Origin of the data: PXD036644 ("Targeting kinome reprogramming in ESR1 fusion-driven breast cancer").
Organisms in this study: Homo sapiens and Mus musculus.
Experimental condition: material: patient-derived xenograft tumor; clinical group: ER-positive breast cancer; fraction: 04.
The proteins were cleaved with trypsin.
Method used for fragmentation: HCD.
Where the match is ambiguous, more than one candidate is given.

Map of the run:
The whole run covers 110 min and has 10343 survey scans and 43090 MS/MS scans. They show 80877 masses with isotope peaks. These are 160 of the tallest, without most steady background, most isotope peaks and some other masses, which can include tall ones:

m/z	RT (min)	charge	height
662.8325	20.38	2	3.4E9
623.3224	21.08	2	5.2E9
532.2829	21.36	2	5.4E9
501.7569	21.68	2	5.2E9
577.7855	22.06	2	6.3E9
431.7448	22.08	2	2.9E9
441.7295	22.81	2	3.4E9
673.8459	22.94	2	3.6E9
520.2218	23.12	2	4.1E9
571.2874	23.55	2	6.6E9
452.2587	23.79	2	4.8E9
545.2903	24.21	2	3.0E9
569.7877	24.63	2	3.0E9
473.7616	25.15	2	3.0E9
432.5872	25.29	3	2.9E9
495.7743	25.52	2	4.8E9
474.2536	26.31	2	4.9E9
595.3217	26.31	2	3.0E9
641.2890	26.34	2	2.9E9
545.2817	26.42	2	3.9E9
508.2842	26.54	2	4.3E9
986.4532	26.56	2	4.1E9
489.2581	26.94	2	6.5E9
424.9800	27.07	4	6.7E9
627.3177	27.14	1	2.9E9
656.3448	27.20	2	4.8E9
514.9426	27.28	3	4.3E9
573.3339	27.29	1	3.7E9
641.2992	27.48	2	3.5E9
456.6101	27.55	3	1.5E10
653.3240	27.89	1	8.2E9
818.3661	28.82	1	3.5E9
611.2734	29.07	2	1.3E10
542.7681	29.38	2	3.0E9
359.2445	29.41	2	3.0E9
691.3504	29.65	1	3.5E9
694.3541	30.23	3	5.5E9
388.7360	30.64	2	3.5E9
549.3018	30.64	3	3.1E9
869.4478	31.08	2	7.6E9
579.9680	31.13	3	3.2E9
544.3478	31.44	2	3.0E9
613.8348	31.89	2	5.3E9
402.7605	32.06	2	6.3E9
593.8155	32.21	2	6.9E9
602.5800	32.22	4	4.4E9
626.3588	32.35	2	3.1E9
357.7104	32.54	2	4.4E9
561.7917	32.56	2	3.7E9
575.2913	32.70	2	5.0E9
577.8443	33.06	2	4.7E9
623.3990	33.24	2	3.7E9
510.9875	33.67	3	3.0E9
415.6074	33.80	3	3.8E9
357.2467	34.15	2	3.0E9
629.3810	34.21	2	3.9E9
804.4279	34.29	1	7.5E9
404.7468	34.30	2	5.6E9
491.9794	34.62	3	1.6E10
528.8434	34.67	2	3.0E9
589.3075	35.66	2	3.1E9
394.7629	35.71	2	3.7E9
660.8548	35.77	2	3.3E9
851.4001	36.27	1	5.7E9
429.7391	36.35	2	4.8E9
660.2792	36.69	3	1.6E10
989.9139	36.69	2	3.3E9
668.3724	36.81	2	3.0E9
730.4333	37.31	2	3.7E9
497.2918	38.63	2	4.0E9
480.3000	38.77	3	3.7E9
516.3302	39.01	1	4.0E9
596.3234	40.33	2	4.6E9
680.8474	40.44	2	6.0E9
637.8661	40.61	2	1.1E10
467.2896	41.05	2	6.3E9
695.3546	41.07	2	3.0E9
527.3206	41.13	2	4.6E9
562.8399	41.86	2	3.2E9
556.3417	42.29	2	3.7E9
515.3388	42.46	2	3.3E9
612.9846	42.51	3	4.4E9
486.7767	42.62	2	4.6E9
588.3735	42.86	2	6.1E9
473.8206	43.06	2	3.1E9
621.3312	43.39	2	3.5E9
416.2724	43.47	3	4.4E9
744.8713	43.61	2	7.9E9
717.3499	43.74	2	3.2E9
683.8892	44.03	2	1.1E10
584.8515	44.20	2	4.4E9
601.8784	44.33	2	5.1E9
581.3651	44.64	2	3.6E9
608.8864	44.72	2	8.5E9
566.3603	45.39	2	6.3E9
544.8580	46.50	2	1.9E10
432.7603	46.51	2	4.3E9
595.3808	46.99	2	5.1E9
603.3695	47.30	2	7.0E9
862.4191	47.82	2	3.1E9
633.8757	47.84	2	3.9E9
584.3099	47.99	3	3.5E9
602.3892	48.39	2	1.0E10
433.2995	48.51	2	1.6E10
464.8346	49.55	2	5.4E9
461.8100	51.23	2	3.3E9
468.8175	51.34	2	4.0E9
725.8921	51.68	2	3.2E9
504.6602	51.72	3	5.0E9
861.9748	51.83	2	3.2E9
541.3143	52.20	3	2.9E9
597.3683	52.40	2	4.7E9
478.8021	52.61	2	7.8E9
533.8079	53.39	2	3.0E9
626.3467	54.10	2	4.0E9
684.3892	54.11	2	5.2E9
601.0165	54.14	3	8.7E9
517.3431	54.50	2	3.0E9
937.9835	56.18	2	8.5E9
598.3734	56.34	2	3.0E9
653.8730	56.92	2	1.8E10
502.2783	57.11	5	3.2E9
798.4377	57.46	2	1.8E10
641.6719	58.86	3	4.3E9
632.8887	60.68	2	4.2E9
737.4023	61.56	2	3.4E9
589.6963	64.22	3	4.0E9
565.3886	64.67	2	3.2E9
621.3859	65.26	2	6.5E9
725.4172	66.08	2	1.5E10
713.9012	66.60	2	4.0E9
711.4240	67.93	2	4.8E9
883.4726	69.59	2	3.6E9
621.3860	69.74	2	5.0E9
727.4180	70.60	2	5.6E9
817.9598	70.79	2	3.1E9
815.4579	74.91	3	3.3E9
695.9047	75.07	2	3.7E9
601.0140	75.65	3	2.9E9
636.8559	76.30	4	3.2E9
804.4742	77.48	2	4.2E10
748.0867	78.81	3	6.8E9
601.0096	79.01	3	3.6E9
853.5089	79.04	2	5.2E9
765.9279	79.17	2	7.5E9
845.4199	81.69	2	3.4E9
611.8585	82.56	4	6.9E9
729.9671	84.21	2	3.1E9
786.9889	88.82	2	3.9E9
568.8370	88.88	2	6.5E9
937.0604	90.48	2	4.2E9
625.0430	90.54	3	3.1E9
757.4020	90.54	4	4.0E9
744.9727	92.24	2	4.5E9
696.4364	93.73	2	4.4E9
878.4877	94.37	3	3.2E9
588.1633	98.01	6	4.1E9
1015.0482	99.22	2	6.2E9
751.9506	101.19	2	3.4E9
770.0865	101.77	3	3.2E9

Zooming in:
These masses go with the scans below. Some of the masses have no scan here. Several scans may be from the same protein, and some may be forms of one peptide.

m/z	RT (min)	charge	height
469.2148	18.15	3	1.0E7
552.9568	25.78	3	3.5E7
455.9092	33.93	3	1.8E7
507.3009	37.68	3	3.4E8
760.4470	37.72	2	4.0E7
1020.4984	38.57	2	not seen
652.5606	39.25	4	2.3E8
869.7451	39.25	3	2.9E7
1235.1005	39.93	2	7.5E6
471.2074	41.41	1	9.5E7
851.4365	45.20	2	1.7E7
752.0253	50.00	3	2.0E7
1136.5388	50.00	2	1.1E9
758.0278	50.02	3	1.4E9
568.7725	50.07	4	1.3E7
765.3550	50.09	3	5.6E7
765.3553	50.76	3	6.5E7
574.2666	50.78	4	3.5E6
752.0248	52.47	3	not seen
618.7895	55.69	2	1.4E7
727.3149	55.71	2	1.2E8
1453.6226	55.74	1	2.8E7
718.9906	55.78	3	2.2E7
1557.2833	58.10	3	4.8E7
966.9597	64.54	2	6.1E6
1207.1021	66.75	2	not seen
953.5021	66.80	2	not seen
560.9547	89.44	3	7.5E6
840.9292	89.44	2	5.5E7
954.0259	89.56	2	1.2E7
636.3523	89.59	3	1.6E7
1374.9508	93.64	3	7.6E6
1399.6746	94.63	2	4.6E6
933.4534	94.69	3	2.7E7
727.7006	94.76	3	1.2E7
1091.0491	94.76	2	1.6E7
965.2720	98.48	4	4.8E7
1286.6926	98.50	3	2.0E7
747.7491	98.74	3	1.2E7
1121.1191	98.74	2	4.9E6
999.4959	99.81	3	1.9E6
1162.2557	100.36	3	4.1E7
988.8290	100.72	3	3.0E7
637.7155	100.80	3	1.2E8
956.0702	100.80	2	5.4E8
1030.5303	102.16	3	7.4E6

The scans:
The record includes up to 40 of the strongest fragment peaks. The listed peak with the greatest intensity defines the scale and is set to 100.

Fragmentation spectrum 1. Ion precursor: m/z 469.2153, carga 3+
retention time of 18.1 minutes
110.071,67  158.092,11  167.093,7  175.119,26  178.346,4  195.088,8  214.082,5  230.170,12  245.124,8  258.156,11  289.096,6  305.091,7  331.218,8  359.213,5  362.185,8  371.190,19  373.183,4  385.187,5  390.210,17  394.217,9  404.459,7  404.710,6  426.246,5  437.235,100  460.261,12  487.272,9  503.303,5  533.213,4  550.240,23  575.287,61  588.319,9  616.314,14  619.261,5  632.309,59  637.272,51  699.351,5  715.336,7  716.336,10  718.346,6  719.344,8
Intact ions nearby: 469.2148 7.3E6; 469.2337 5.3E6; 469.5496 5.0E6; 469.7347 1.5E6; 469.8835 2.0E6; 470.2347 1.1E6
Fragment matches:
y1	175.119
y4	390.210
y5	550.240
y6	637.272
b1	331.218
b2	460.261
b3	575.287
b4	632.309
b5^2	385.187
y1-NH3	158.092
y2-NH3	245.124
y4-NH3	373.183
y5-NH3	533.213
y6-H2O	619.261
int. GH-CO	167.093
int. GH	195.088
int. C[+57.0215]GA	289.096
int. SC[+57.0215]G	305.091
imm(H)	110.071
intact tag	230.170
Candidate sequences:
#1 [+229.1629]-TEDGHSC[+57.0215]GASR (99%)

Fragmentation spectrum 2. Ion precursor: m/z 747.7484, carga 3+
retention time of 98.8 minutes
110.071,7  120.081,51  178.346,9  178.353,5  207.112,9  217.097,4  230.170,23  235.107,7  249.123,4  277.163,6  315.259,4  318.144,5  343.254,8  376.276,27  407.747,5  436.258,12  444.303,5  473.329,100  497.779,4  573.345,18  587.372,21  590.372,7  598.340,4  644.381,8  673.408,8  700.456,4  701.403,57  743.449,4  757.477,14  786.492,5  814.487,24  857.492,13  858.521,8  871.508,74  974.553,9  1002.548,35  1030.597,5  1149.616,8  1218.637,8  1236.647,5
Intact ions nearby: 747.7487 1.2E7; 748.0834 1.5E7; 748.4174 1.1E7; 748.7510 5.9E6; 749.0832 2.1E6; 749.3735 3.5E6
Fragment matches:
y1	376.276
y2	473.329
y3	587.372
y4	700.456
y5	757.477
y6	858.521
b1	343.254
b2	444.303
b3	573.345
b4	701.403
b5	814.487
b6	871.508
b7	1002.548
b8	1149.616
b9	1236.647
b9-H2O	1218.637
a1	315.259
a4	673.408
a5	786.492
a7	974.553
int. FS-CO	207.112
int. FS-H2O	217.097
int. FS	235.107
int. FT	249.123
imm(F)	120.081
intact tag	230.170
Candidate sequences:
#1 [+229.1629]-ITEQIGMFSFTGLNPK[+229.1629] (99%)

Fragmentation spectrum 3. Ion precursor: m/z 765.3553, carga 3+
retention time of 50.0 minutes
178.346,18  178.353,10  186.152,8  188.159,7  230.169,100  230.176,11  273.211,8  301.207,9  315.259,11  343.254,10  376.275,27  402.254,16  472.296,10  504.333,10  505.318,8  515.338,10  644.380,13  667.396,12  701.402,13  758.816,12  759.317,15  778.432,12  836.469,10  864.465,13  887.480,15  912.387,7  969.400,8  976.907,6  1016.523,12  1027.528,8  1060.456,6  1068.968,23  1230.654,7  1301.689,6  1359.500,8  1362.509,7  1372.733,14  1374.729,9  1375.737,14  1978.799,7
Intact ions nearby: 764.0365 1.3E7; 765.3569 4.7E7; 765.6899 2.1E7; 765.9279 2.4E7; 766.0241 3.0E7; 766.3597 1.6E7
Fragment matches:
y1	376.275
y2	505.318
y4	778.432
b1	343.254
b2	472.296
a1	315.259
intact tag	230.169
Candidate sequences:
#1 [+229.1629]-IEC[+57.0215]ESAETTEDC[+57.0215]IEK[+229.1629] with a sodium ion in place of a proton (+21.982 Da) (unlocalised) (40%)

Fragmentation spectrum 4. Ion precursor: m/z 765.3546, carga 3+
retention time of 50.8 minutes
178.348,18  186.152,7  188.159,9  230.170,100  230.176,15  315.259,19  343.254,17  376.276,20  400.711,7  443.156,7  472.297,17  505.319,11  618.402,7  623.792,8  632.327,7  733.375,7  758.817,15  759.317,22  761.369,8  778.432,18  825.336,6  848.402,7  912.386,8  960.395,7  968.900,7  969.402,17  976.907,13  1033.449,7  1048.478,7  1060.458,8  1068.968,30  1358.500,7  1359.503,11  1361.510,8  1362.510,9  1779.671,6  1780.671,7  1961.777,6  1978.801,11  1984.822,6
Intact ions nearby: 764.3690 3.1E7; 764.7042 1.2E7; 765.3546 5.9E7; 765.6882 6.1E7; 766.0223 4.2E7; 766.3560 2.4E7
Fragment matches:
y1	376.276
y2	505.319
y3	618.402
y4	778.432
y8^2	623.792
b1	343.254
b2	472.297
b3	632.327
b4	761.369
b5	848.402
b7	1048.478
a1	315.259
a4	733.375
intact tag	230.170
Candidate sequences:
#1 [+229.1629]-IEC[+57.0215]ESAETTEDC[+57.0215]IEK[+229.1629] and a sodium ion in place of a proton (+21.982 Da), position not fixed by the fragments (90%)

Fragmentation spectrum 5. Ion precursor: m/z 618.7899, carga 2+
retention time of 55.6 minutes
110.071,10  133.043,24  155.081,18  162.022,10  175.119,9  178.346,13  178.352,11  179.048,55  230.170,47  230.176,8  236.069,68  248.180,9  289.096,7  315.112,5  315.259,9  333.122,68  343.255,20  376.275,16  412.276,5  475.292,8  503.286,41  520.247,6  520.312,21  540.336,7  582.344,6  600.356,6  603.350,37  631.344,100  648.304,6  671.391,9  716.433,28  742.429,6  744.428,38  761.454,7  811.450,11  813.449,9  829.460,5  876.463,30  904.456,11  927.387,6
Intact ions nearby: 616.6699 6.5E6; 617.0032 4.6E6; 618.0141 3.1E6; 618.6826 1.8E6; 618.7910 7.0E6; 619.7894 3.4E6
Fragment matches:
y1	179.048
y2	236.069
y3	333.122
b1	343.255
b2	503.286
b3	631.344
b4	744.428
b5	904.456
y3-H2O	315.112
a1	315.259
a2	475.292
a3	603.350
a4	716.433
a5	876.463
int. PG	155.081
int. C[+57.0215]Q	289.096
imm(C(cam))	133.043
intact tag	230.170
Candidate sequences:
#1 [+229.1629]-LC[+57.0215]QLC[+57.0215]PGC[+57.0215] (99%)

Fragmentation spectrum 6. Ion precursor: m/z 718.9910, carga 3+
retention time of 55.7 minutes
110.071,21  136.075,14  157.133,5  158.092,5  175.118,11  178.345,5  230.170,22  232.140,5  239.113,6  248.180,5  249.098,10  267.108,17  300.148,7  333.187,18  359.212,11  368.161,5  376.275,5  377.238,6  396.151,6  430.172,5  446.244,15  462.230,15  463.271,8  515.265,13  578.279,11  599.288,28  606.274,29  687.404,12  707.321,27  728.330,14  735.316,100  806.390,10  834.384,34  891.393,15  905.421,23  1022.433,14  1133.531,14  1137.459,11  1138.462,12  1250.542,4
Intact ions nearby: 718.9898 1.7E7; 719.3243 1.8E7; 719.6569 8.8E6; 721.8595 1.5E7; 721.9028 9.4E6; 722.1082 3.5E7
Fragment matches:
y1	175.118
y2	232.140
y3	333.187
y4	462.230
y5	599.288
y5^2	300.148
y6	728.330
y7	891.393
y8	1022.433
y9	1137.459
y10	1250.542
b1	359.212
b2	446.244
b3	606.274
b4	735.316
b5	834.384
b6	905.421
b8	1133.531
y1-NH3	158.092
a3	578.279
a4	707.321
a5	806.390
int. EH-CO	239.113
int. EH-H2O	249.098
int. EH	267.108
int. EHE	396.151
int. YEH	430.172
imm(H)	110.071
imm(Y)	136.075
intact tag	230.170
y9 13C	1138.462
Candidate sequences:
#1 [+229.1629]-ESC[+57.0215]EVALDMYEHETGR (99%)

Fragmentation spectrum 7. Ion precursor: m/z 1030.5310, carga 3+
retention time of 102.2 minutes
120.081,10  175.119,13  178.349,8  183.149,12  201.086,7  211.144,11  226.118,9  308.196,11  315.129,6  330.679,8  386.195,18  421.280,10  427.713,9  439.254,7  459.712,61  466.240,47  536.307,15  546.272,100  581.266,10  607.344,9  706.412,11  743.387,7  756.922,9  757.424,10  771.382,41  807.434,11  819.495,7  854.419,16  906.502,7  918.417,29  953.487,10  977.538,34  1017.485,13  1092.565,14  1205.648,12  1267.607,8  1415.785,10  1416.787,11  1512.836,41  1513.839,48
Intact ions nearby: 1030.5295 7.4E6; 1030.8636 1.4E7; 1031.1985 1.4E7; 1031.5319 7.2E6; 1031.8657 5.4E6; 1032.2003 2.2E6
Fragment matches:
y1	175.119
y3	466.240
y4	581.266
y6	807.434
y7	906.502
y8	977.538
y9	1092.565
y10	1205.648
y12	1415.785
y13	1512.836
y13^2	756.922
b3	546.272
b5	771.382
b6	918.417
b7	1017.485
b6-CH4SO	854.419
b7-CH4SO	953.487
b10-CH4SO	1267.607
a5	743.387
int. PL-CO	183.149
int. AE	201.086
int. PL	211.144
int. PQ	226.118
int. PPL	308.196
int. AEN	315.129
int. PPLL	421.280
int. PLLD	439.254
int. PPLLD	536.307
int. PPLLDA	607.344
imm(F)	120.081
y13^2 13C	757.424
y12 13C	1416.787
y13 13C	1513.839
Candidate sequences:
#1 [+229.1629]-SNDPQM[+15.9949]VAENFVPPLLDAVLIDYQR (99%)

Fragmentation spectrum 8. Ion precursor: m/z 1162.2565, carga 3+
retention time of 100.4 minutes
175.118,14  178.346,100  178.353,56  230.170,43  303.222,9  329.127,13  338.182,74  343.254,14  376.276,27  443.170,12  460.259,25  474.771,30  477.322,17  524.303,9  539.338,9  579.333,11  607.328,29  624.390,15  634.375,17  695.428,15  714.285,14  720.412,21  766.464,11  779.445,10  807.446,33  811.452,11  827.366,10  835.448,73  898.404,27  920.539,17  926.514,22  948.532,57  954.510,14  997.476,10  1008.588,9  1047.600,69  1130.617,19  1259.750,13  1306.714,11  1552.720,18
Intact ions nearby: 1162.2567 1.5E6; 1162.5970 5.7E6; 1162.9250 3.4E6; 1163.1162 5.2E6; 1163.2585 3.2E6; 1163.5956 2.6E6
Fragment matches:
y1	175.118
y2	338.182
y5	714.285
y6	827.366
y7	898.404
y8	997.476
y14	1552.720
b1	343.254
b3	634.375
b5	835.448
b6	948.532
b7	1047.600
b9	1259.750
a6	920.539
int. AC[+57.0215]P	329.127
int. PAGGC[+57.0215]	443.170
intact tag	230.170
Candidate sequences:
#1 [+229.1629]-LYQSNLVLVSAINGAC[+57.0215]PAGGC[+57.0215]LVALTC[+57.0215]DYR (90%)

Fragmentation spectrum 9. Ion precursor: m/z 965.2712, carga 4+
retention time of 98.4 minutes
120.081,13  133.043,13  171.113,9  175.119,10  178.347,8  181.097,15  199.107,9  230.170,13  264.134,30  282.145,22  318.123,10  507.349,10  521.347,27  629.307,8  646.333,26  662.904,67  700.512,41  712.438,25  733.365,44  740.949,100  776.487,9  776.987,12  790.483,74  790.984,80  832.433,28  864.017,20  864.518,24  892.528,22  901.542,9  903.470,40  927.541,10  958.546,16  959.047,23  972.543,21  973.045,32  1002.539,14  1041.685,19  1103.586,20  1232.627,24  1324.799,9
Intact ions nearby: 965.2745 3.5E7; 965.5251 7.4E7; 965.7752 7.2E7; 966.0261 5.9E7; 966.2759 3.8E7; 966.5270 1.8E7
Fragment matches:
y1	175.119
y5	646.333
y6	733.365
y7	832.433
y8	903.470
y9	1002.539
y10	1103.586
y11	1232.627
b2	700.512
b5	1041.685
b5^2	521.347
b8	1324.799
b8^2	662.904
b9^2	712.438
b10^2	740.949
b11^2	790.483
b12^2	864.017
b13^2	892.528
b14^2	972.543
y2-NH3	318.123
y5-NH3	629.307
int. VA	171.113
int. PT-H2O	181.097
int. PT	199.107
imm(F)	120.081
imm(C(cam))	133.043
intact tag	230.170
b11^2 13C	790.984
b12^2 13C	864.518
b14^2 13C	973.045
Candidate sequences:
#1 [+229.1629]-LK[+229.1629]PPFPADVGVFGC[+57.0215]PTTVANVETVAVSPTIC[+57.0215]R (99%)

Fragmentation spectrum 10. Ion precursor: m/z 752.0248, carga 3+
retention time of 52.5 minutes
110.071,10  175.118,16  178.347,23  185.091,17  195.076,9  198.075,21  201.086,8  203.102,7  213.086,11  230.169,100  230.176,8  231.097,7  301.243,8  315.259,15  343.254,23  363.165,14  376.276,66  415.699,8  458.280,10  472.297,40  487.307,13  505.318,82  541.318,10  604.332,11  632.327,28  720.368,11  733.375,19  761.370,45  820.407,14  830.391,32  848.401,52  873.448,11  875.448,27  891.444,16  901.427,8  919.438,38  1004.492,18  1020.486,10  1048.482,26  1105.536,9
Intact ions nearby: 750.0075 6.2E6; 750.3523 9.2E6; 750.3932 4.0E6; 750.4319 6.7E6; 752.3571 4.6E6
Compared with scan 4, this peptide measures about 39.99 Da lighter. Shared peaks include scan 4's b1, b2, b3, b4, b5, b7, y1 and y2.
Fragment matches:
y1	376.276
y2	505.318
y5	875.448
y6	1004.492
y7	1105.536
b1	343.254
b2	472.297
b3	632.327
b4	761.370
b5	848.401
b6	919.438
b7	1048.482
y2-H2O	487.307
b5-H2O	830.391
b6-H2O	901.427
a1	315.259
a3	604.332
a4	733.375
a5	820.407
a6	891.444
a7	1020.486
int. TT-H2O	185.091
int. AE	201.086
int. TT	203.102
int. ET-H2O	213.086
int. ET	231.097
intact tag	230.169
Candidate sequences:
#1 [+229.1629]-IEC[+57.0215]ESAETTED[-18.0106]C[+57.0215]IEK[+229.1629] (90%)

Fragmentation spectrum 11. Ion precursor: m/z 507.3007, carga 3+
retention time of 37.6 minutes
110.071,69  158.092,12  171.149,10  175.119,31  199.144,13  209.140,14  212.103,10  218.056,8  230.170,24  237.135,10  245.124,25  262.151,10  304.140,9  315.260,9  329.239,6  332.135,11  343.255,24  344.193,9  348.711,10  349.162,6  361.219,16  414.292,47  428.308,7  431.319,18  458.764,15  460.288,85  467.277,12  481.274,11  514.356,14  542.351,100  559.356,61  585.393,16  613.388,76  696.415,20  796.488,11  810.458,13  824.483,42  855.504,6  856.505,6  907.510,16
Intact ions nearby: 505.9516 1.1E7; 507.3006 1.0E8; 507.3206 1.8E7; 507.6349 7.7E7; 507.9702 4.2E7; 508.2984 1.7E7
Fragment matches:
y1	175.119
y2	262.151
y3	361.219
y4	460.288
y5	559.356
y6	696.415
y6^2	348.711
y7	810.458
y8	907.510
b1	343.255
b2	414.292
b3	542.351
b4	613.388
b6	824.483
b7^2	481.274
y1-NH3	158.092
y2-NH3	245.124
y3-NH3	344.193
a1	315.260
a3	514.356
a4	585.393
a6	796.488
int. VV-CO	171.149
int. VV	199.144
int. HV-CO	209.140
int. PN	212.103
int. HV	237.135
int. PNH	349.162
imm(H)	110.071
intact tag	230.170
Candidate sequences:
#1 [+229.1629]-LAQAPNHVVVSR (99%)

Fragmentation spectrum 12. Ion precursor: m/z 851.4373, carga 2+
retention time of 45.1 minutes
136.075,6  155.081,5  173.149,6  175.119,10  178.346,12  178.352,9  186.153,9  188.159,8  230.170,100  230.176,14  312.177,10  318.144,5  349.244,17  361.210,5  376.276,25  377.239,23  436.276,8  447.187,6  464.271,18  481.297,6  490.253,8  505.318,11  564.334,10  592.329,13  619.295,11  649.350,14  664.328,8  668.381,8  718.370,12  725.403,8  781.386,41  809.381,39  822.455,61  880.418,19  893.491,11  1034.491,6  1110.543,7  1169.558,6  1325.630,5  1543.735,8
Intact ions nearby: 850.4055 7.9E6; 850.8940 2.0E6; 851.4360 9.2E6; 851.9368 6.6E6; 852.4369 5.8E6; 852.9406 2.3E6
Fragment matches:
y1	376.276
y2	505.318
y3	668.381
y4	725.403
y5	822.455
y6	893.491
y8	1110.543
y10	1325.630
b1	377.239
b2	464.271
b3	592.329
b4	649.350
b5	809.381
b6	880.418
b8	1034.491
a1	349.244
a2	436.276
a3	564.334
a5	781.386
int. PG	155.081
int. PGY	318.144
int. PGYE	447.187
imm(Y)	136.075
intact tag	230.170
Candidate sequences:
#1 [+229.1629]-FSQGC[+57.0215]APGYEK[+229.1629] (99%)

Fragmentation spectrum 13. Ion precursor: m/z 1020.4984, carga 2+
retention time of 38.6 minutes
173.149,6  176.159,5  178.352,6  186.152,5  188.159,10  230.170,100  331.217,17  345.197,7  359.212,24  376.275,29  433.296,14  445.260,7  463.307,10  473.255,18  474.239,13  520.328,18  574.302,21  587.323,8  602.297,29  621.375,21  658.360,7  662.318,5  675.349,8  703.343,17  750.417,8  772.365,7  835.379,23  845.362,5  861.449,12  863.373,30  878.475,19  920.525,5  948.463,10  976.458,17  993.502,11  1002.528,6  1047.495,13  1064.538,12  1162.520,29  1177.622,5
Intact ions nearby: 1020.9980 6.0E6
Fragment matches:
y1	376.275
y2	463.307
y3	520.328
y4	621.375
y5	750.417
y6	878.475
y7	993.502
y8	1064.538
y9	1177.622
b1	359.212
b2	473.255
b3	602.297
b4	703.343
b5	863.373
b6	976.458
b7	1047.495
b8	1162.520
y6-NH3	861.449
b5-H2O	845.362
a1	331.217
a2	445.260
a3	574.302
a4	675.349
a5	835.379
a6	948.463
intact tag	230.170
Candidate sequences:
#1 [+229.1629]-ENETC[+57.0215]LADQETGSK[+229.1629] (99%)

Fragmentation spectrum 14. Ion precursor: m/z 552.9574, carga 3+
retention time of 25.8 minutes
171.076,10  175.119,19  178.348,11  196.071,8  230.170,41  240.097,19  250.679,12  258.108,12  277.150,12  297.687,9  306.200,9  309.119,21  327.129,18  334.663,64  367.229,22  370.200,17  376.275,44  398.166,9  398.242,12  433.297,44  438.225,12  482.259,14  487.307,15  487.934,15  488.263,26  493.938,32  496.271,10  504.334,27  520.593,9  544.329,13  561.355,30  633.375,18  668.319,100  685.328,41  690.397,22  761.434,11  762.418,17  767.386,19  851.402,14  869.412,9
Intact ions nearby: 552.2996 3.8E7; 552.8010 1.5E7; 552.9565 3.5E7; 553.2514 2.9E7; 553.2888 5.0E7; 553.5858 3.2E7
Fragment matches:
y1	376.275
y2	504.334
y3	633.375
y4	762.418
b1	367.229
b2	496.271
b3^2	277.150
b4	668.319
b4^2	334.663
b5	767.386
y2-NH3	487.307
intact tag	230.170
Candidate sequences:
#1 [+229.1629]-HEGDVQEEQK[+229.1629] (99%)

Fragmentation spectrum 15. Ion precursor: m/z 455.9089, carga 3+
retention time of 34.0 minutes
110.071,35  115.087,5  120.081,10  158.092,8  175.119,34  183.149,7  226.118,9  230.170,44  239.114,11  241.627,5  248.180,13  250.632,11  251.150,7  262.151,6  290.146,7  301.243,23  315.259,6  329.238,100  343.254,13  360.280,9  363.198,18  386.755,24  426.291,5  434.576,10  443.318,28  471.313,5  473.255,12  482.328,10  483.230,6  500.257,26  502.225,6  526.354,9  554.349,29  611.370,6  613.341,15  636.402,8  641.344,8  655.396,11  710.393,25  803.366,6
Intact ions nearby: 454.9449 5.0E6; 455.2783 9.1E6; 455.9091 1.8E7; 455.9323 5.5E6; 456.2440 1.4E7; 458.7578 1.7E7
Fragment matches: nothing assigned
Candidate sequences: not identified
Part of the spectrum fits: [+229.1629]-VPQTPLHTSR, charge 3, m/z 455.60; its peaks: y1 175.119, y2 262.151, y3 363.198, b2 426.291, y4 500.257, b3 554.349, y5 613.341, b4 655.396, y6 710.393

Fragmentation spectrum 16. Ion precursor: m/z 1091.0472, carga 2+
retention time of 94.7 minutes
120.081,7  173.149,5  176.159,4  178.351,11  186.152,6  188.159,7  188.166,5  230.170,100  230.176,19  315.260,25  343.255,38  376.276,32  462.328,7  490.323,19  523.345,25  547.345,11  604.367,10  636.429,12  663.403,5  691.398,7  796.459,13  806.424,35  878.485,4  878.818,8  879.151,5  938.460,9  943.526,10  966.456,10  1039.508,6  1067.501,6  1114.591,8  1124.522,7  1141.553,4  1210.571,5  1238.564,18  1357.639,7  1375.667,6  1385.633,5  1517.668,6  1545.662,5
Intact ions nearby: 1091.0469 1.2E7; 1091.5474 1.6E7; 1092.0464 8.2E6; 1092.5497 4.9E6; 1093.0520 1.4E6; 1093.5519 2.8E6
Fragment matches:
y1	376.276
y2	523.345
y3	636.429
y4	796.459
y5	943.526
y7	1114.591
y9	1375.667
b1	343.255
b2	490.323
b3	547.345
b4	604.367
b5	691.398
b6	806.424
b7	966.456
b8	1067.501
b9	1124.522
b10	1238.564
b11	1385.633
b12	1545.662
a1	315.260
a2	462.328
a5	663.403
a7	938.460
a8	1039.508
a10	1210.571
a11	1357.639
a12	1517.668
imm(F)	120.081
intact tag	230.170
Candidate sequences:
#1 [+229.1629]-LFGGSDC[+57.0215]TGNFC[+57.0215]LFK[+229.1629] (99%)

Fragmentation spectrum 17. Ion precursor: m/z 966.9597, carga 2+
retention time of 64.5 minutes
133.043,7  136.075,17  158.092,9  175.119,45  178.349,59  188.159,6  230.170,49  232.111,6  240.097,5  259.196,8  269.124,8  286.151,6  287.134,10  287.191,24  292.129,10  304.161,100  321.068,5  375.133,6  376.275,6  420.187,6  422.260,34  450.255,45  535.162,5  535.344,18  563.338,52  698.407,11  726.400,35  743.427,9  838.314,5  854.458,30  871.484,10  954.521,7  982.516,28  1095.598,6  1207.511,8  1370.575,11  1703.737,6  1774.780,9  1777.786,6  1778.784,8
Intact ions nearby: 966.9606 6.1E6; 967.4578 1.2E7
Fragment matches:
y1	175.119
y2	304.161
y6	838.314
y9	1207.511
y10	1370.575
b1	287.191
b2	450.255
b3	563.338
b4	726.400
b5	854.458
b6	982.516
b7	1095.598
y1-NH3	158.092
y2-H2O	286.151
y2-NH3	287.134
a1	259.196
a2	422.260
a3	535.344
a4	698.407
a6	954.521
int. YQ	292.129
int. C[+57.0215]C[+57.0215]	321.068
int. C[+57.0215]VD	375.133
int. YQQ	420.187
int. C[+57.0215]C[+57.0215]VD	535.162
imm(C(cam))	133.043
imm(Y)	136.075
intact tag	230.170
Candidate sequences:
#1 [+229.1629]-GYLYQQLC[+57.0215]C[+57.0215]VDER (99%)

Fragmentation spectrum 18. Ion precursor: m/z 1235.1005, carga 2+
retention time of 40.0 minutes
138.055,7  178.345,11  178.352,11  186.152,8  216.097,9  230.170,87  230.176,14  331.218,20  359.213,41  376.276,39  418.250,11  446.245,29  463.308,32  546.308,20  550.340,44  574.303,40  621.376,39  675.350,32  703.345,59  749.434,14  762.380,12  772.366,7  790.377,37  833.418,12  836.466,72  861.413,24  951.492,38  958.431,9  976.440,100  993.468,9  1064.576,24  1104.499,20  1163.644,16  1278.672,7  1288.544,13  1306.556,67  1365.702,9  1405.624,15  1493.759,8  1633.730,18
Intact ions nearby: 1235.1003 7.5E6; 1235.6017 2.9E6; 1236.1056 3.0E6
Fragment matches:
y1	376.276
y2	463.308
y3	550.340
y4	621.376
y5	749.434
y6	836.466
y7	951.492
y8	1064.576
y9	1163.644
y10	1278.672
y11	1365.702
y12	1493.759
b1	359.213
b2	446.245
b3	574.303
b4	703.345
b5	790.377
b6	861.413
b7	976.440
b8	1104.499
b10	1306.556
b11	1405.624
b13	1633.730
b5-H2O	772.366
b7-H2O	958.431
b10-H2O	1288.544
a1	331.218
a2	418.250
a3	546.308
a4	675.350
a5	762.380
a6	833.418
int. SQ	216.097
intact tag	230.170
Candidate sequences:
#1 [+229.1629]-ESQESADQSDVIDSQASSK[+229.1629] (99%)

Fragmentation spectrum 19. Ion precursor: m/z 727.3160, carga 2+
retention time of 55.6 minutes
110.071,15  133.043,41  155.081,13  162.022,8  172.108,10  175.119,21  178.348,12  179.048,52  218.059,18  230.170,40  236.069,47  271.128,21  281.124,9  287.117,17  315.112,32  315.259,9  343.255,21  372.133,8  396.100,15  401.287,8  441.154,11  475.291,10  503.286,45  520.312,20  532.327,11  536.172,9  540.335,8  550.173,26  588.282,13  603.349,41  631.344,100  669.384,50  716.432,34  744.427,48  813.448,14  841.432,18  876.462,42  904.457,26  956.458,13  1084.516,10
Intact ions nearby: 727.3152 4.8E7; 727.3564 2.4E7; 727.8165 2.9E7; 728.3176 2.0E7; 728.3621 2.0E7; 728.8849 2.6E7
Against scan 5, this peptide measures about 217.05 Da heavier. The two peak together, so the shorter may have broken off the longer in the ion source. Recurring here: that scan's b1, b2, b3, b4, b5, y1 and y2. Moved by the same mass: scan 5's y3 to 550.173 (y5 here).
Fragment matches:
y1	179.048
y2	236.069
y3	396.100
y5	550.173
b1	343.255
b2	503.286
b3	631.344
b4	744.427
b5	904.457
y2-H2O	218.059
a1	315.259
a2	475.291
a3	603.349
a4	716.432
a5	876.462
int. PG	155.081
int. C[+57.0215]PG	315.112
int. PGC[+57.0215]G	372.133
imm(C(cam))	133.043
intact tag	230.170
Candidate sequences:
#1 [+229.1629]-LC[+57.0215]QLC[+57.0215]PGC[+57.0215]GC[+57.0215] (99%)

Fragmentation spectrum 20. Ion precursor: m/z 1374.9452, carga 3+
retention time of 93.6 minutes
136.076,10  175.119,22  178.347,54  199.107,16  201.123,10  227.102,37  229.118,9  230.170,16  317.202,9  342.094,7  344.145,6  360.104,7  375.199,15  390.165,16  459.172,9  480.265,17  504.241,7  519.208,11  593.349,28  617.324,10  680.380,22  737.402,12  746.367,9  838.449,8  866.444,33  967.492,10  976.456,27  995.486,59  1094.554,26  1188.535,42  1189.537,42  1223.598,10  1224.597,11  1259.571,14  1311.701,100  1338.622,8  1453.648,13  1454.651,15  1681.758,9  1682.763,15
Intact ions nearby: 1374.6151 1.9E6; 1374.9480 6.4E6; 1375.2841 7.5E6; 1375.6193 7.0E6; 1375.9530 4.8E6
Fragment matches:
y1	175.119
y3	375.199
y4	504.241
y5	617.324
y6	746.367
y8	976.456
y10	1188.535
y11	1259.571
b1	317.202
b2	480.265
b3	593.349
b4	680.380
b5	737.402
b6	866.444
b7	995.486
b8	1094.554
b9	1223.598
b10	1338.622
b11	1453.648
b13	1681.758
a6	838.449
a7	967.492
int. PE-CO	199.107
int. LS	201.123
int. PE	227.102
int. EV	229.118
int. EDD-H2O	342.094
int. VED	344.145
int. EDD	360.104
int. PEY	390.165
int. VEDD	459.172
int. PEYE	519.208
imm(Y)	136.076
intact tag	230.170
y10 13C	1189.537
b9 13C	1224.597
b11 13C	1454.651
b13 13C	1682.763
Candidate sequences:
#1 [+229.1629]-SYLSGEEVEDDLDLVGAPEYEC[+57.0215]YAPDTEELEAER via the M+1 peak (99%)

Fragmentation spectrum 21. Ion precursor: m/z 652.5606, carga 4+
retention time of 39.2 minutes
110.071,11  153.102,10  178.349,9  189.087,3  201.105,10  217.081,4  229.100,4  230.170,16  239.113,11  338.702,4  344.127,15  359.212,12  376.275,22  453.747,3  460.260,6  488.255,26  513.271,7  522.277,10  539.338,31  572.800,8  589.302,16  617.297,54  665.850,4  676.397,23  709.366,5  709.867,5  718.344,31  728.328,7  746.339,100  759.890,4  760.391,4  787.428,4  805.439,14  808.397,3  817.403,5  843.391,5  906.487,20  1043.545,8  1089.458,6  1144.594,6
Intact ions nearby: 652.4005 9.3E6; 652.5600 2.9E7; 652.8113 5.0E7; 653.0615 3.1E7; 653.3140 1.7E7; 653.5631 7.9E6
Fragment matches:
y1	376.275
y2	539.338
y3	676.397
y3^2	338.702
y4	805.439
y5	906.487
y5^2	453.747
y6	1043.545
y6^2	522.277
y7	1144.594
y7^2	572.800
y9^2	665.850
y10^2	709.366
y11^2	759.890
y12^2	817.403
b1	359.212
b2	488.255
b3	617.297
b4	746.339
b5	843.391
b7	1089.458
y4-H2O	787.428
y6-H2O^2	513.271
y12-H2O^2	808.397
b4-H2O	728.328
a2	460.260
a3	589.302
a4	718.344
int. TS	189.087
int. PM-CO	201.105
int. DT	217.081
int. PM	229.100
int. TH	239.113
int. PMD	344.127
imm(H)	110.071
intact tag	230.170
y10^2 13C	709.867
y11^2 13C	760.391
Candidate sequences:
#1 [+229.1629]-EEEEPMDTSSVTHTEHYK[+229.1629] (99%)

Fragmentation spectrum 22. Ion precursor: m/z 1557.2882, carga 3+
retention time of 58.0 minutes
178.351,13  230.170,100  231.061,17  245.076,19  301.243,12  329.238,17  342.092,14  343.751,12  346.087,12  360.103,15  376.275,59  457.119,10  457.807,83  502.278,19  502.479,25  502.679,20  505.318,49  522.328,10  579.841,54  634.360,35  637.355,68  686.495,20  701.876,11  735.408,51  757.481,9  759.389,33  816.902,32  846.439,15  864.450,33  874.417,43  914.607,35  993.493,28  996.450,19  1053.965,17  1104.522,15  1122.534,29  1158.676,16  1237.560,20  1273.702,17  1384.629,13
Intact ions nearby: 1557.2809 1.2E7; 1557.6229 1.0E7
Fragment matches: nothing assigned
Candidate sequences: not identified
Part of the spectrum fits: [+229.1629]-VK[+229.1629]LDEDDEDDDEDDEDDEDDDDDDFDEEETEEK[+229.1629], charge 3, m/z 1556.95; its peaks: y1 376.275, y2 505.318, y3 634.360, b2 686.495, y4 735.408, y5 864.450, b4 914.607, y6 993.493, y7 1122.534, b6 1158.676, y8 1237.560, b7 1273.702, y9 1384.629

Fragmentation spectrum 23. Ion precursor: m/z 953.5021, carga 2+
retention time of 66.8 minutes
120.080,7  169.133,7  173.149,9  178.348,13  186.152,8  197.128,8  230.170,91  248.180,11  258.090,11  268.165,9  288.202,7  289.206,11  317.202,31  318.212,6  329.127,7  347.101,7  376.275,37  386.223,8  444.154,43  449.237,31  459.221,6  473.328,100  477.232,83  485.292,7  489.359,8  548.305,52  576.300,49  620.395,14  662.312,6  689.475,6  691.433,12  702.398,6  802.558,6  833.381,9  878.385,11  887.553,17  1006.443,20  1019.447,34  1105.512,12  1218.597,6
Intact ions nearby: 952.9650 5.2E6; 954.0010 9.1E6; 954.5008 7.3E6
Fragment matches:
y1	376.275
y2	473.328
y3	620.395
y4	691.433
y6	887.553
b1	317.202
b2	477.232
b3	576.300
b5	833.381
b7	1019.447
b2-H2O	459.221
a1	289.206
a2	449.237
a3	548.305
int. VP-CO	169.133
int. VP	197.128
int. PC[+57.0215]	258.090
int. PVA	268.165
int. PC[+57.0215]A	329.127
int. C[+57.0215]AD	347.101
int. PC[+57.0215]AD	444.154
imm(F)	120.080
intact tag	230.170
Candidate sequences:
#1 [+229.1629]-SC[+57.0215]VPC[+57.0215]ADPVAFPK[+229.1629] (99%)

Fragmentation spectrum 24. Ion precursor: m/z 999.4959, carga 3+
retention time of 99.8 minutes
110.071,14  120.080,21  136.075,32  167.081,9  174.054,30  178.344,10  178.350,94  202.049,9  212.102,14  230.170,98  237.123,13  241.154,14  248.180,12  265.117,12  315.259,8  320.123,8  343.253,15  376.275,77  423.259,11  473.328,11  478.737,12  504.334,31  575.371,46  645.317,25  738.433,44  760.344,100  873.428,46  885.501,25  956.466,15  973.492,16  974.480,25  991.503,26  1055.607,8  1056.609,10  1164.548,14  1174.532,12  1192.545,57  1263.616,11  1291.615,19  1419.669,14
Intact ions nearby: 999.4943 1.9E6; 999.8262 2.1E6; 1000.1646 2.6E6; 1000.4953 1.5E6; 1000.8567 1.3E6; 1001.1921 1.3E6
Fragment matches:
y1	376.275
y2	504.334
y3	575.371
y4	738.433
y5	885.501
y7	1055.607
b4	645.317
b5	760.344
b6	873.428
b7	974.480
b8	1192.545
b9	1291.615
b10	1419.669
b7-H2O	956.466
b8-H2O	1174.532
a8	1164.548
a9	1263.616
int. TY-CO	237.123
int. TY	265.117
int. TW[+31.9898]	320.123
imm(F)	120.080
imm(Y)	136.075
intact tag	230.170
y7 13C	1056.609
Candidate sequences:
#1 [+229.1629]-GWGDDITW[+31.9898]VQTYEEGLFYAQK[+229.1629] (90%)

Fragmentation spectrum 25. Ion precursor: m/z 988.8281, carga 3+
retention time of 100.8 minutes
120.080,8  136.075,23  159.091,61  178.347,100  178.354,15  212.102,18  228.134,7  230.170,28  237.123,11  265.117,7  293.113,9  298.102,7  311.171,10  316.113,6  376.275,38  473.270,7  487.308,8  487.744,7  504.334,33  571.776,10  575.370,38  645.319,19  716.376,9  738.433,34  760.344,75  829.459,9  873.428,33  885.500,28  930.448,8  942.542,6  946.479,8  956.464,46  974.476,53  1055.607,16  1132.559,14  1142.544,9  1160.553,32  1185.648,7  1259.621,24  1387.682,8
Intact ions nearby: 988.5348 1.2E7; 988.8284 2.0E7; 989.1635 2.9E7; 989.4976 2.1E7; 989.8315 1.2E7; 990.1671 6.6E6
Compared with scan 24, this peptide measures about 32.00 Da lighter. Shared peaks include that scan's b6, b7, y1, y2, y3, y4, y5 and y7. Shifted by that mass: that scan's b8 to 1160.553, b9 to 1259.621, b10 to 1387.682.
Fragment matches:
y1	376.275
y2	504.334
y3	575.370
y4	738.433
y5	885.500
y7	1055.607
b2	473.270
b4	645.319
b5	760.344
b6	873.428
b7	974.476
b8	1160.553
b9	1259.621
b10	1387.682
y2-NH3	487.308
b7-H2O	956.464
b8-H2O	1142.544
a7	946.479
a8	1132.559
int. VQ	228.134
int. TY-CO	237.123
int. TY	265.117
int. YE	293.113
int. EEG-H2O	298.102
int. EEG	316.113
imm(F)	120.080
imm(Y)	136.075
imm(W)	159.091
intact tag	230.170
Candidate sequences:
#1 [+229.1629]-GWGDDITWVQTYEEGLFYAQK[+229.1629] (99%)

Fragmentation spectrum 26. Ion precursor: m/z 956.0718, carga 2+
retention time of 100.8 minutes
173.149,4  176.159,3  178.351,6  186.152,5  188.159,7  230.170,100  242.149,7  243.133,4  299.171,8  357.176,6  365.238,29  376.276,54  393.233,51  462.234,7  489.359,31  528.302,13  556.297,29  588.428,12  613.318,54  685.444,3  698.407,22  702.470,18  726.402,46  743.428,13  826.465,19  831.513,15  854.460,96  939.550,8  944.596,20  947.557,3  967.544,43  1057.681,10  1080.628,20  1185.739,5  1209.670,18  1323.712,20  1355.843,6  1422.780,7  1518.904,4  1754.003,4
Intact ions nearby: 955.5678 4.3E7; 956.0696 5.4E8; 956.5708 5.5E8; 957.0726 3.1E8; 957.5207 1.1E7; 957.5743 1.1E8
Fragment matches:
y1	376.276
y2	489.359
y3	588.428
y4	702.470
y5	831.513
y6	944.596
y7	1057.681
y8	1185.739
y10	1355.843
y11	1518.904
b1	393.233
b2	556.297
b3	613.318
b4	726.402
b5	854.460
b6	967.544
b7	1080.628
b8	1209.670
b9	1323.712
b10	1422.780
y4-NH3	685.444
a1	365.238
a2	528.302
a4	698.407
a5	826.465
a6	939.550
prec-NH3^2	947.557
int. LQ	242.149
int. LE	243.133
int. GLQ	299.171
int. LEN	357.176
int. YGLQ	462.234
intact tag	230.170
Candidate sequences:
#1 [+229.1629]-YYGLQILENVIK[+229.1629] (99%)

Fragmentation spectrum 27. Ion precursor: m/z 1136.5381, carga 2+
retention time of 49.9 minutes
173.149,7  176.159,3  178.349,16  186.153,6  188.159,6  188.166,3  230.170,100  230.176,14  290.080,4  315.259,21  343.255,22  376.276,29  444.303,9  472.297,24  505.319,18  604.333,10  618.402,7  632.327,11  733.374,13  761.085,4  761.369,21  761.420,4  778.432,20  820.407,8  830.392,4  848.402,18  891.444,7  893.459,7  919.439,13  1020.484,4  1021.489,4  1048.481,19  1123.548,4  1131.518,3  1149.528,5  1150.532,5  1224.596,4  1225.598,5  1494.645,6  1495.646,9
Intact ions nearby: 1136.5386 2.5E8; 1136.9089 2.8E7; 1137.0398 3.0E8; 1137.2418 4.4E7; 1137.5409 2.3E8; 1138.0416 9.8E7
Against scan 10, the neutral mass is about 18.01 Da heavier. Recurring here: that scan's b2, b3, b4, b5, b6, b7, y1 and y2. Moved by the same mass: that scan's y5 to 893.459, y7 to 1123.548.
Fragment matches:
y1	376.276
y2	505.319
y3	618.402
y4	778.432
y5	893.459
y7	1123.548
y8	1224.596
b1	343.255
b2	472.297
b3	632.327
b4	761.369
b5	848.402
b6	919.439
b7	1048.481
b8	1149.528
b11	1494.645
b5-H2O	830.392
b8-H2O	1131.518
a1	315.259
a2	444.303
a3	604.333
a4	733.374
a5	820.407
a6	891.444
a7	1020.484
int. EC[+57.0215]	290.080
intact tag	230.170
a7 13C	1021.489
b8 13C	1150.532
y8 13C	1225.598
b11 13C	1495.646
Candidate sequences:
#1 [+229.1629]-IEC[+57.0215]ESAETTEDC[+57.0215]IEK[+229.1629] (99%)

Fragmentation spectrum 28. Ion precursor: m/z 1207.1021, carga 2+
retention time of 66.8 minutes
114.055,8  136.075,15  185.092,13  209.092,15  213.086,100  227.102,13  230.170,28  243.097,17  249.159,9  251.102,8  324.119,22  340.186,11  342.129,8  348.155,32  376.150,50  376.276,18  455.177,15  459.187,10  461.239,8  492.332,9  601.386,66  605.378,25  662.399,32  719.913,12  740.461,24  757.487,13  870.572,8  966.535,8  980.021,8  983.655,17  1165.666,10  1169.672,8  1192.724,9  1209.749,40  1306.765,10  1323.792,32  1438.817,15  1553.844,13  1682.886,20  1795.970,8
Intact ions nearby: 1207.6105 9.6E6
Fragment matches:
y1	376.276
y3	601.386
y4	757.487
y5	870.572
y6	983.655
y8	1209.749
y9	1323.792
y9^2	662.399
y10	1438.817
y10^2	719.913
y11	1553.844
y12	1682.886
y13	1795.970
y14^2	980.021
b1	114.055
b2	243.097
b4	455.177
y4-NH3	740.461
y8-NH3	1192.724
y9-NH3	1306.765
int. PD-CO	185.092
int. EP-H2O	209.092
int. PD	213.086
int. EP	227.102
int. EPD-H2O	324.119
int. PEL	340.186
int. EPD	342.129
int. PDY	376.150
imm(Y)	136.075
intact tag	230.170
Candidate sequences:
#1 [+42.0106]-AEPDYIEDDNPELIRPQK[+229.1629] (99%)

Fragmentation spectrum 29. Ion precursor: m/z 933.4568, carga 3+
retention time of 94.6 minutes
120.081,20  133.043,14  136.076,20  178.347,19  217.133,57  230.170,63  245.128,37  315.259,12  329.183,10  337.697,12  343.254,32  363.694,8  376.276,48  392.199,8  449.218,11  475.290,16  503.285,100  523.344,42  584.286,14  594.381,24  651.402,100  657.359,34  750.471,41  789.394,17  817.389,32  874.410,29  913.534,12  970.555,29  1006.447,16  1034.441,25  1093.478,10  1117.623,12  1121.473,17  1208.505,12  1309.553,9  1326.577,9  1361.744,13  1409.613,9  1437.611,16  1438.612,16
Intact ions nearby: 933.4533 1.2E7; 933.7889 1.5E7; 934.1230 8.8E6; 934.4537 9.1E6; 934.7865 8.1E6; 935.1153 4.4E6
Fragment matches:
y1	376.276
y2	523.344
y3	594.381
y4	651.402
y5	750.471
y6	913.534
y7	970.555
y8	1117.623
y10	1361.744
b1	343.254
b2	503.285
b4	657.359
b5	817.389
b6	874.410
b7	1034.441
b8	1121.473
b9	1208.505
b10	1309.553
b11	1437.611
a1	315.259
a2	475.290
a5	789.394
a7	1006.447
a8	1093.478
a11	1409.613
int. PF-CO	217.133
int. PF	245.128
int. PFF	392.199
int. PFFG	449.218
imm(F)	120.081
imm(C(cam))	133.043
imm(Y)	136.076
intact tag	230.170
b11 13C	1438.612
Candidate sequences:
#1 [+229.1629]-LC[+57.0215]PGC[+57.0215]GC[+57.0215]SSTQPFFGYVGAFK[+229.1629] (99%)

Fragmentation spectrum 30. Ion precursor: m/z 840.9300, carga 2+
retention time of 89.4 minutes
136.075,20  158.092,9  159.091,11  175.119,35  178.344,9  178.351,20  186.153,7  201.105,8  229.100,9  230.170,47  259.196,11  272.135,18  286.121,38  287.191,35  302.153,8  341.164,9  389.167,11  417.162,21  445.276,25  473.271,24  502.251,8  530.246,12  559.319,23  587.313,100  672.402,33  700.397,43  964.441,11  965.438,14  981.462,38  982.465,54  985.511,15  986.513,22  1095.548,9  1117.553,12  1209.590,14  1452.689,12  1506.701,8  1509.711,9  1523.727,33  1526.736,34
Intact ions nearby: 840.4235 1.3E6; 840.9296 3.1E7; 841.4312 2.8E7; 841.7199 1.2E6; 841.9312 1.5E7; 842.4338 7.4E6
Fragment matches:
y1	175.119
y8	981.462
b1	287.191
b2	473.271
b3	587.313
b4	700.397
b7	985.511
y1-NH3	158.092
y2-NH3	272.135
y8-NH3	964.441
a1	259.196
a2	445.276
a3	559.319
a4	672.402
int. PM-CO	201.105
int. PM	229.100
int. PMG	286.121
int. GML	302.153
int. PMGM	417.162
int. PMGML	530.246
imm(Y)	136.075
imm(W)	159.091
intact tag	230.170
Candidate sequences:
#1 [+229.1629]-GWNIPMGMLYNR (99%)

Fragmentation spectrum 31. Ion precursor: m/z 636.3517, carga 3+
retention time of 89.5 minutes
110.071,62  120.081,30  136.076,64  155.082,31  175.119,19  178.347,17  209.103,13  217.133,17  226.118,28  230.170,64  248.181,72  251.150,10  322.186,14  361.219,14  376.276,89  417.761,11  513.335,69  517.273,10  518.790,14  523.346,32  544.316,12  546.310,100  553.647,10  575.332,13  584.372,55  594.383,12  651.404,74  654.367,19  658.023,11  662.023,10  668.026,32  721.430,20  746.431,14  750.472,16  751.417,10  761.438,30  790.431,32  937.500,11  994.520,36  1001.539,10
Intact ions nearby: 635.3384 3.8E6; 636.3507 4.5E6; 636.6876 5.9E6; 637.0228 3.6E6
Against scan 29, this peptide measures about 891.32 Da lighter. The peaks in common include scan 29's y1, y2, y3, y4 and y5.
Fragment matches:
y1	376.276
y2	523.346
y3	594.383
y4	651.404
y5	750.472
b3	546.310
b5	790.431
b6	937.500
b7	994.520
int. QP	226.118
imm(F)	120.081
imm(Y)	136.076
intact tag	230.170
Candidate sequences:
#1 [+229.1629]-STQPFFGYVGAFK[+229.1629] (99%)

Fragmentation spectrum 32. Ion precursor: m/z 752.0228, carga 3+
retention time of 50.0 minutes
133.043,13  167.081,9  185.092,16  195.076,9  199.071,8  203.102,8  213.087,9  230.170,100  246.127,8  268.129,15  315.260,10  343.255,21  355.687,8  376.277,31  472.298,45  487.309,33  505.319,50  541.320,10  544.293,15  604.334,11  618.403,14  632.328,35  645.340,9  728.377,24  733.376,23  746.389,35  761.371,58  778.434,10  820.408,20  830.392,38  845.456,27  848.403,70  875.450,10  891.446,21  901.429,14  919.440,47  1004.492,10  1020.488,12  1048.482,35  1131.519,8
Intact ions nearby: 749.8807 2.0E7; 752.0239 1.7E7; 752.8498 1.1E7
Same precursor as scan 10, but 2 min earlier. Shared peaks include that scan's b4, b5, b6, b7, y1, y2, y5 and y6.
Fragment matches:
y1	376.277
y2	505.319
y3	618.403
y4	778.434
y5	875.450
y6	1004.492
b1	343.255
b2	472.298
b3	632.328
b4	761.371
b5	848.403
b6	919.440
b7	1048.482
y2-H2O	487.309
b5-H2O	830.392
b6-H2O	901.429
b8-H2O	1131.519
a1	315.260
a3	604.334
a4	733.376
a5	820.408
a6	891.446
a7	1020.488
int. TT-H2O	185.092
int. TT	203.102
imm(C(cam))	133.043
intact tag	230.170
Candidate sequences:
#1 [+229.1629]-IEC[+57.0215]ESAETTED[-18.0106]C[+57.0215]IEK[+229.1629] (85%)

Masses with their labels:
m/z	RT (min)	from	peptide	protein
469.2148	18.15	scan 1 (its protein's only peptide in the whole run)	[+229.1629]-TEDGHSC[+57.0215]GASR	RBFA (rests on one peptide)
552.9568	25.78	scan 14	[+229.1629]-HEGDVQEEQK[+229.1629]	ZNF280D
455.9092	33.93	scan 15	unlabelled	-
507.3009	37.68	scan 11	[+229.1629]-LAQAPNHVVVSR	Tf
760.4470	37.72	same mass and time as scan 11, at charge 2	[+229.1629]-LAQAPNHVVVSR	Tf
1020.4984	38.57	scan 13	[+229.1629]-ENETC[+57.0215]LADQETGSK[+229.1629]	ZNF280D
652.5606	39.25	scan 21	[+229.1629]-EEEEPMDTSSVTHTEHYK[+229.1629]	HNRNPR
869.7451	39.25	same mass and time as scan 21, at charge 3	[+229.1629]-EEEEPMDTSSVTHTEHYK[+229.1629]	HNRNPR
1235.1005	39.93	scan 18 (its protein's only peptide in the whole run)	[+229.1629]-ESQESADQSDVIDSQASSK[+229.1629]	Spp1 (rests on one peptide)
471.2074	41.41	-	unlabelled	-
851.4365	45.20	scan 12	[+229.1629]-FSQGC[+57.0215]APGYEK[+229.1629]	Tf
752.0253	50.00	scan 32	[+229.1629]-IEC[+57.0215]ESAETTED[-18.0106]C[+57.0215]IEK[+229.1629]	Tf
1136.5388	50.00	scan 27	[+229.1629]-IEC[+57.0215]ESAETTEDC[+57.0215]IEK[+229.1629]	Tf
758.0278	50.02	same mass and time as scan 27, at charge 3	[+229.1629]-IEC[+57.0215]ESAETTEDC[+57.0215]IEK[+229.1629]	Tf
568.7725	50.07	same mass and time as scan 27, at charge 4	[+229.1629]-IEC[+57.0215]ESAETTEDC[+57.0215]IEK[+229.1629]	Tf
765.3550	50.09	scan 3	[+229.1629]-IEC[+57.0215]ESAETTEDC[+57.0215]IEK[+229.1629] with a sodium ion in place of a proton (+21.982 Da) (unlocalised) (only a guess)	Tf, if the peptide is right
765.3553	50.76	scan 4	[+229.1629]-IEC[+57.0215]ESAETTEDC[+57.0215]IEK[+229.1629], carrying a sodium ion in place of a proton (+21.982 Da) at an undetermined site	Tf
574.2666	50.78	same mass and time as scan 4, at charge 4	[+229.1629]-IEC[+57.0215]ESAETTEDC[+57.0215]IEK[+229.1629] and a sodium ion in place of a proton (+21.982 Da), position not fixed by the fragments	Tf
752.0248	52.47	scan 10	[+229.1629]-IEC[+57.0215]ESAETTED[-18.0106]C[+57.0215]IEK[+229.1629]	Tf
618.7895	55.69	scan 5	[+229.1629]-LC[+57.0215]QLC[+57.0215]PGC[+57.0215]	Tf
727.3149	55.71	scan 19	[+229.1629]-LC[+57.0215]QLC[+57.0215]PGC[+57.0215]GC[+57.0215]	Tf
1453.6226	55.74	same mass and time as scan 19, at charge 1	[+229.1629]-LC[+57.0215]QLC[+57.0215]PGC[+57.0215]GC[+57.0215]	Tf
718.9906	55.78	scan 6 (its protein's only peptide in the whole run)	[+229.1629]-ESC[+57.0215]EVALDMYEHETGR	DOHH (rests on one peptide)
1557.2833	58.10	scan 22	unlabelled	-
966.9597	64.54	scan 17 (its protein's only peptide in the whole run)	[+229.1629]-GYLYQQLC[+57.0215]C[+57.0215]VDER	PLEC (rests on one peptide)
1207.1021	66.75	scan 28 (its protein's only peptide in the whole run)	[+42.0106]-AEPDYIEDDNPELIRPQK[+229.1629]	FAM107B (rests on one peptide)
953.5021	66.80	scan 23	[+229.1629]-SC[+57.0215]VPC[+57.0215]ADPVAFPK[+229.1629]	Tf
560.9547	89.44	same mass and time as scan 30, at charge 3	[+229.1629]-GWNIPMGMLYNR	Tf
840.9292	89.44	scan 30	[+229.1629]-GWNIPMGMLYNR	Tf
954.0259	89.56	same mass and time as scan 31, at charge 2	[+229.1629]-STQPFFGYVGAFK[+229.1629]	Tf
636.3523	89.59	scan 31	[+229.1629]-STQPFFGYVGAFK[+229.1629]	Tf
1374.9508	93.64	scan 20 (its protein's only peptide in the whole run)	[+229.1629]-SYLSGEEVEDDLDLVGAPEYEC[+57.0215]YAPDTEELEAER via the M+1 peak	RBFA (rests on one peptide)
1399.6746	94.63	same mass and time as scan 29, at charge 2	[+229.1629]-LC[+57.0215]PGC[+57.0215]GC[+57.0215]SSTQPFFGYVGAFK[+229.1629]	Tf
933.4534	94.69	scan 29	[+229.1629]-LC[+57.0215]PGC[+57.0215]GC[+57.0215]SSTQPFFGYVGAFK[+229.1629]	Tf
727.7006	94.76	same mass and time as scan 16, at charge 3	[+229.1629]-LFGGSDC[+57.0215]TGNFC[+57.0215]LFK[+229.1629]	Tf
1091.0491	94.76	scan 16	[+229.1629]-LFGGSDC[+57.0215]TGNFC[+57.0215]LFK[+229.1629]	Tf
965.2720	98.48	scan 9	[+229.1629]-LK[+229.1629]PPFPADVGVFGC[+57.0215]PTTVANVETVAVSPTIC[+57.0215]R	NDUFV1
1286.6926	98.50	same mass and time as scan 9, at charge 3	[+229.1629]-LK[+229.1629]PPFPADVGVFGC[+57.0215]PTTVANVETVAVSPTIC[+57.0215]R	NDUFV1
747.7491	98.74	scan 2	[+229.1629]-ITEQIGMFSFTGLNPK[+229.1629]	Got1
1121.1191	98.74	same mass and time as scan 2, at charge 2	[+229.1629]-ITEQIGMFSFTGLNPK[+229.1629]	Got1
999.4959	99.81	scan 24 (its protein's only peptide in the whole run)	[+229.1629]-GWGDDITW[+31.9898]VQTYEEGLFYAQK[+229.1629]	AGR3 (rests on one peptide)
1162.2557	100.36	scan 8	[+229.1629]-LYQSNLVLVSAINGAC[+57.0215]PAGGC[+57.0215]LVALTC[+57.0215]DYR	ECI1
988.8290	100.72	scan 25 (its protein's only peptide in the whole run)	[+229.1629]-GWGDDITWVQTYEEGLFYAQK[+229.1629]	AGR3 (rests on one peptide)
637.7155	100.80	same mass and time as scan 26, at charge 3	[+229.1629]-YYGLQILENVIK[+229.1629]	XPO1
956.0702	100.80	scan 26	[+229.1629]-YYGLQILENVIK[+229.1629]	XPO1
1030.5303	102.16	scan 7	[+229.1629]-SNDPQM[+15.9949]VAENFVPPLLDAVLIDYQR	XPO1

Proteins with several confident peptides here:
- Scans 1 and 20: 2 peptides of Putative ribosome-binding factor A, mitochondrial (RBFA, Q8N0V3, Homo sapiens). These scans cover residues 294-327 and 332-342 of its 343 residues.
- Scans 4, 5, 10, 11, 12, 16, 19, 23, 27, 29, 30, 31 and 32: 10 peptides of Serotransferrin (Tf, Q921I1, Mus musculus). These scans cover residues 176-212, 384-398, 481-492, 502-512, 599-610 and 627-641 of its 697 residues. Scan 3 may belong here too.
- Scans 7 and 26: 2 peptides of Exportin-1 (XPO1, O14980, Homo sapiens). These scans cover residues 77-88 and 766-790 of its 1071 residues.
- Scans 13 and 14: 2 peptides of Zinc finger protein 280D (ZNF280D, Q6N043, Homo sapiens). These scans cover residues 307-316 and 809-822 of its 979 residues.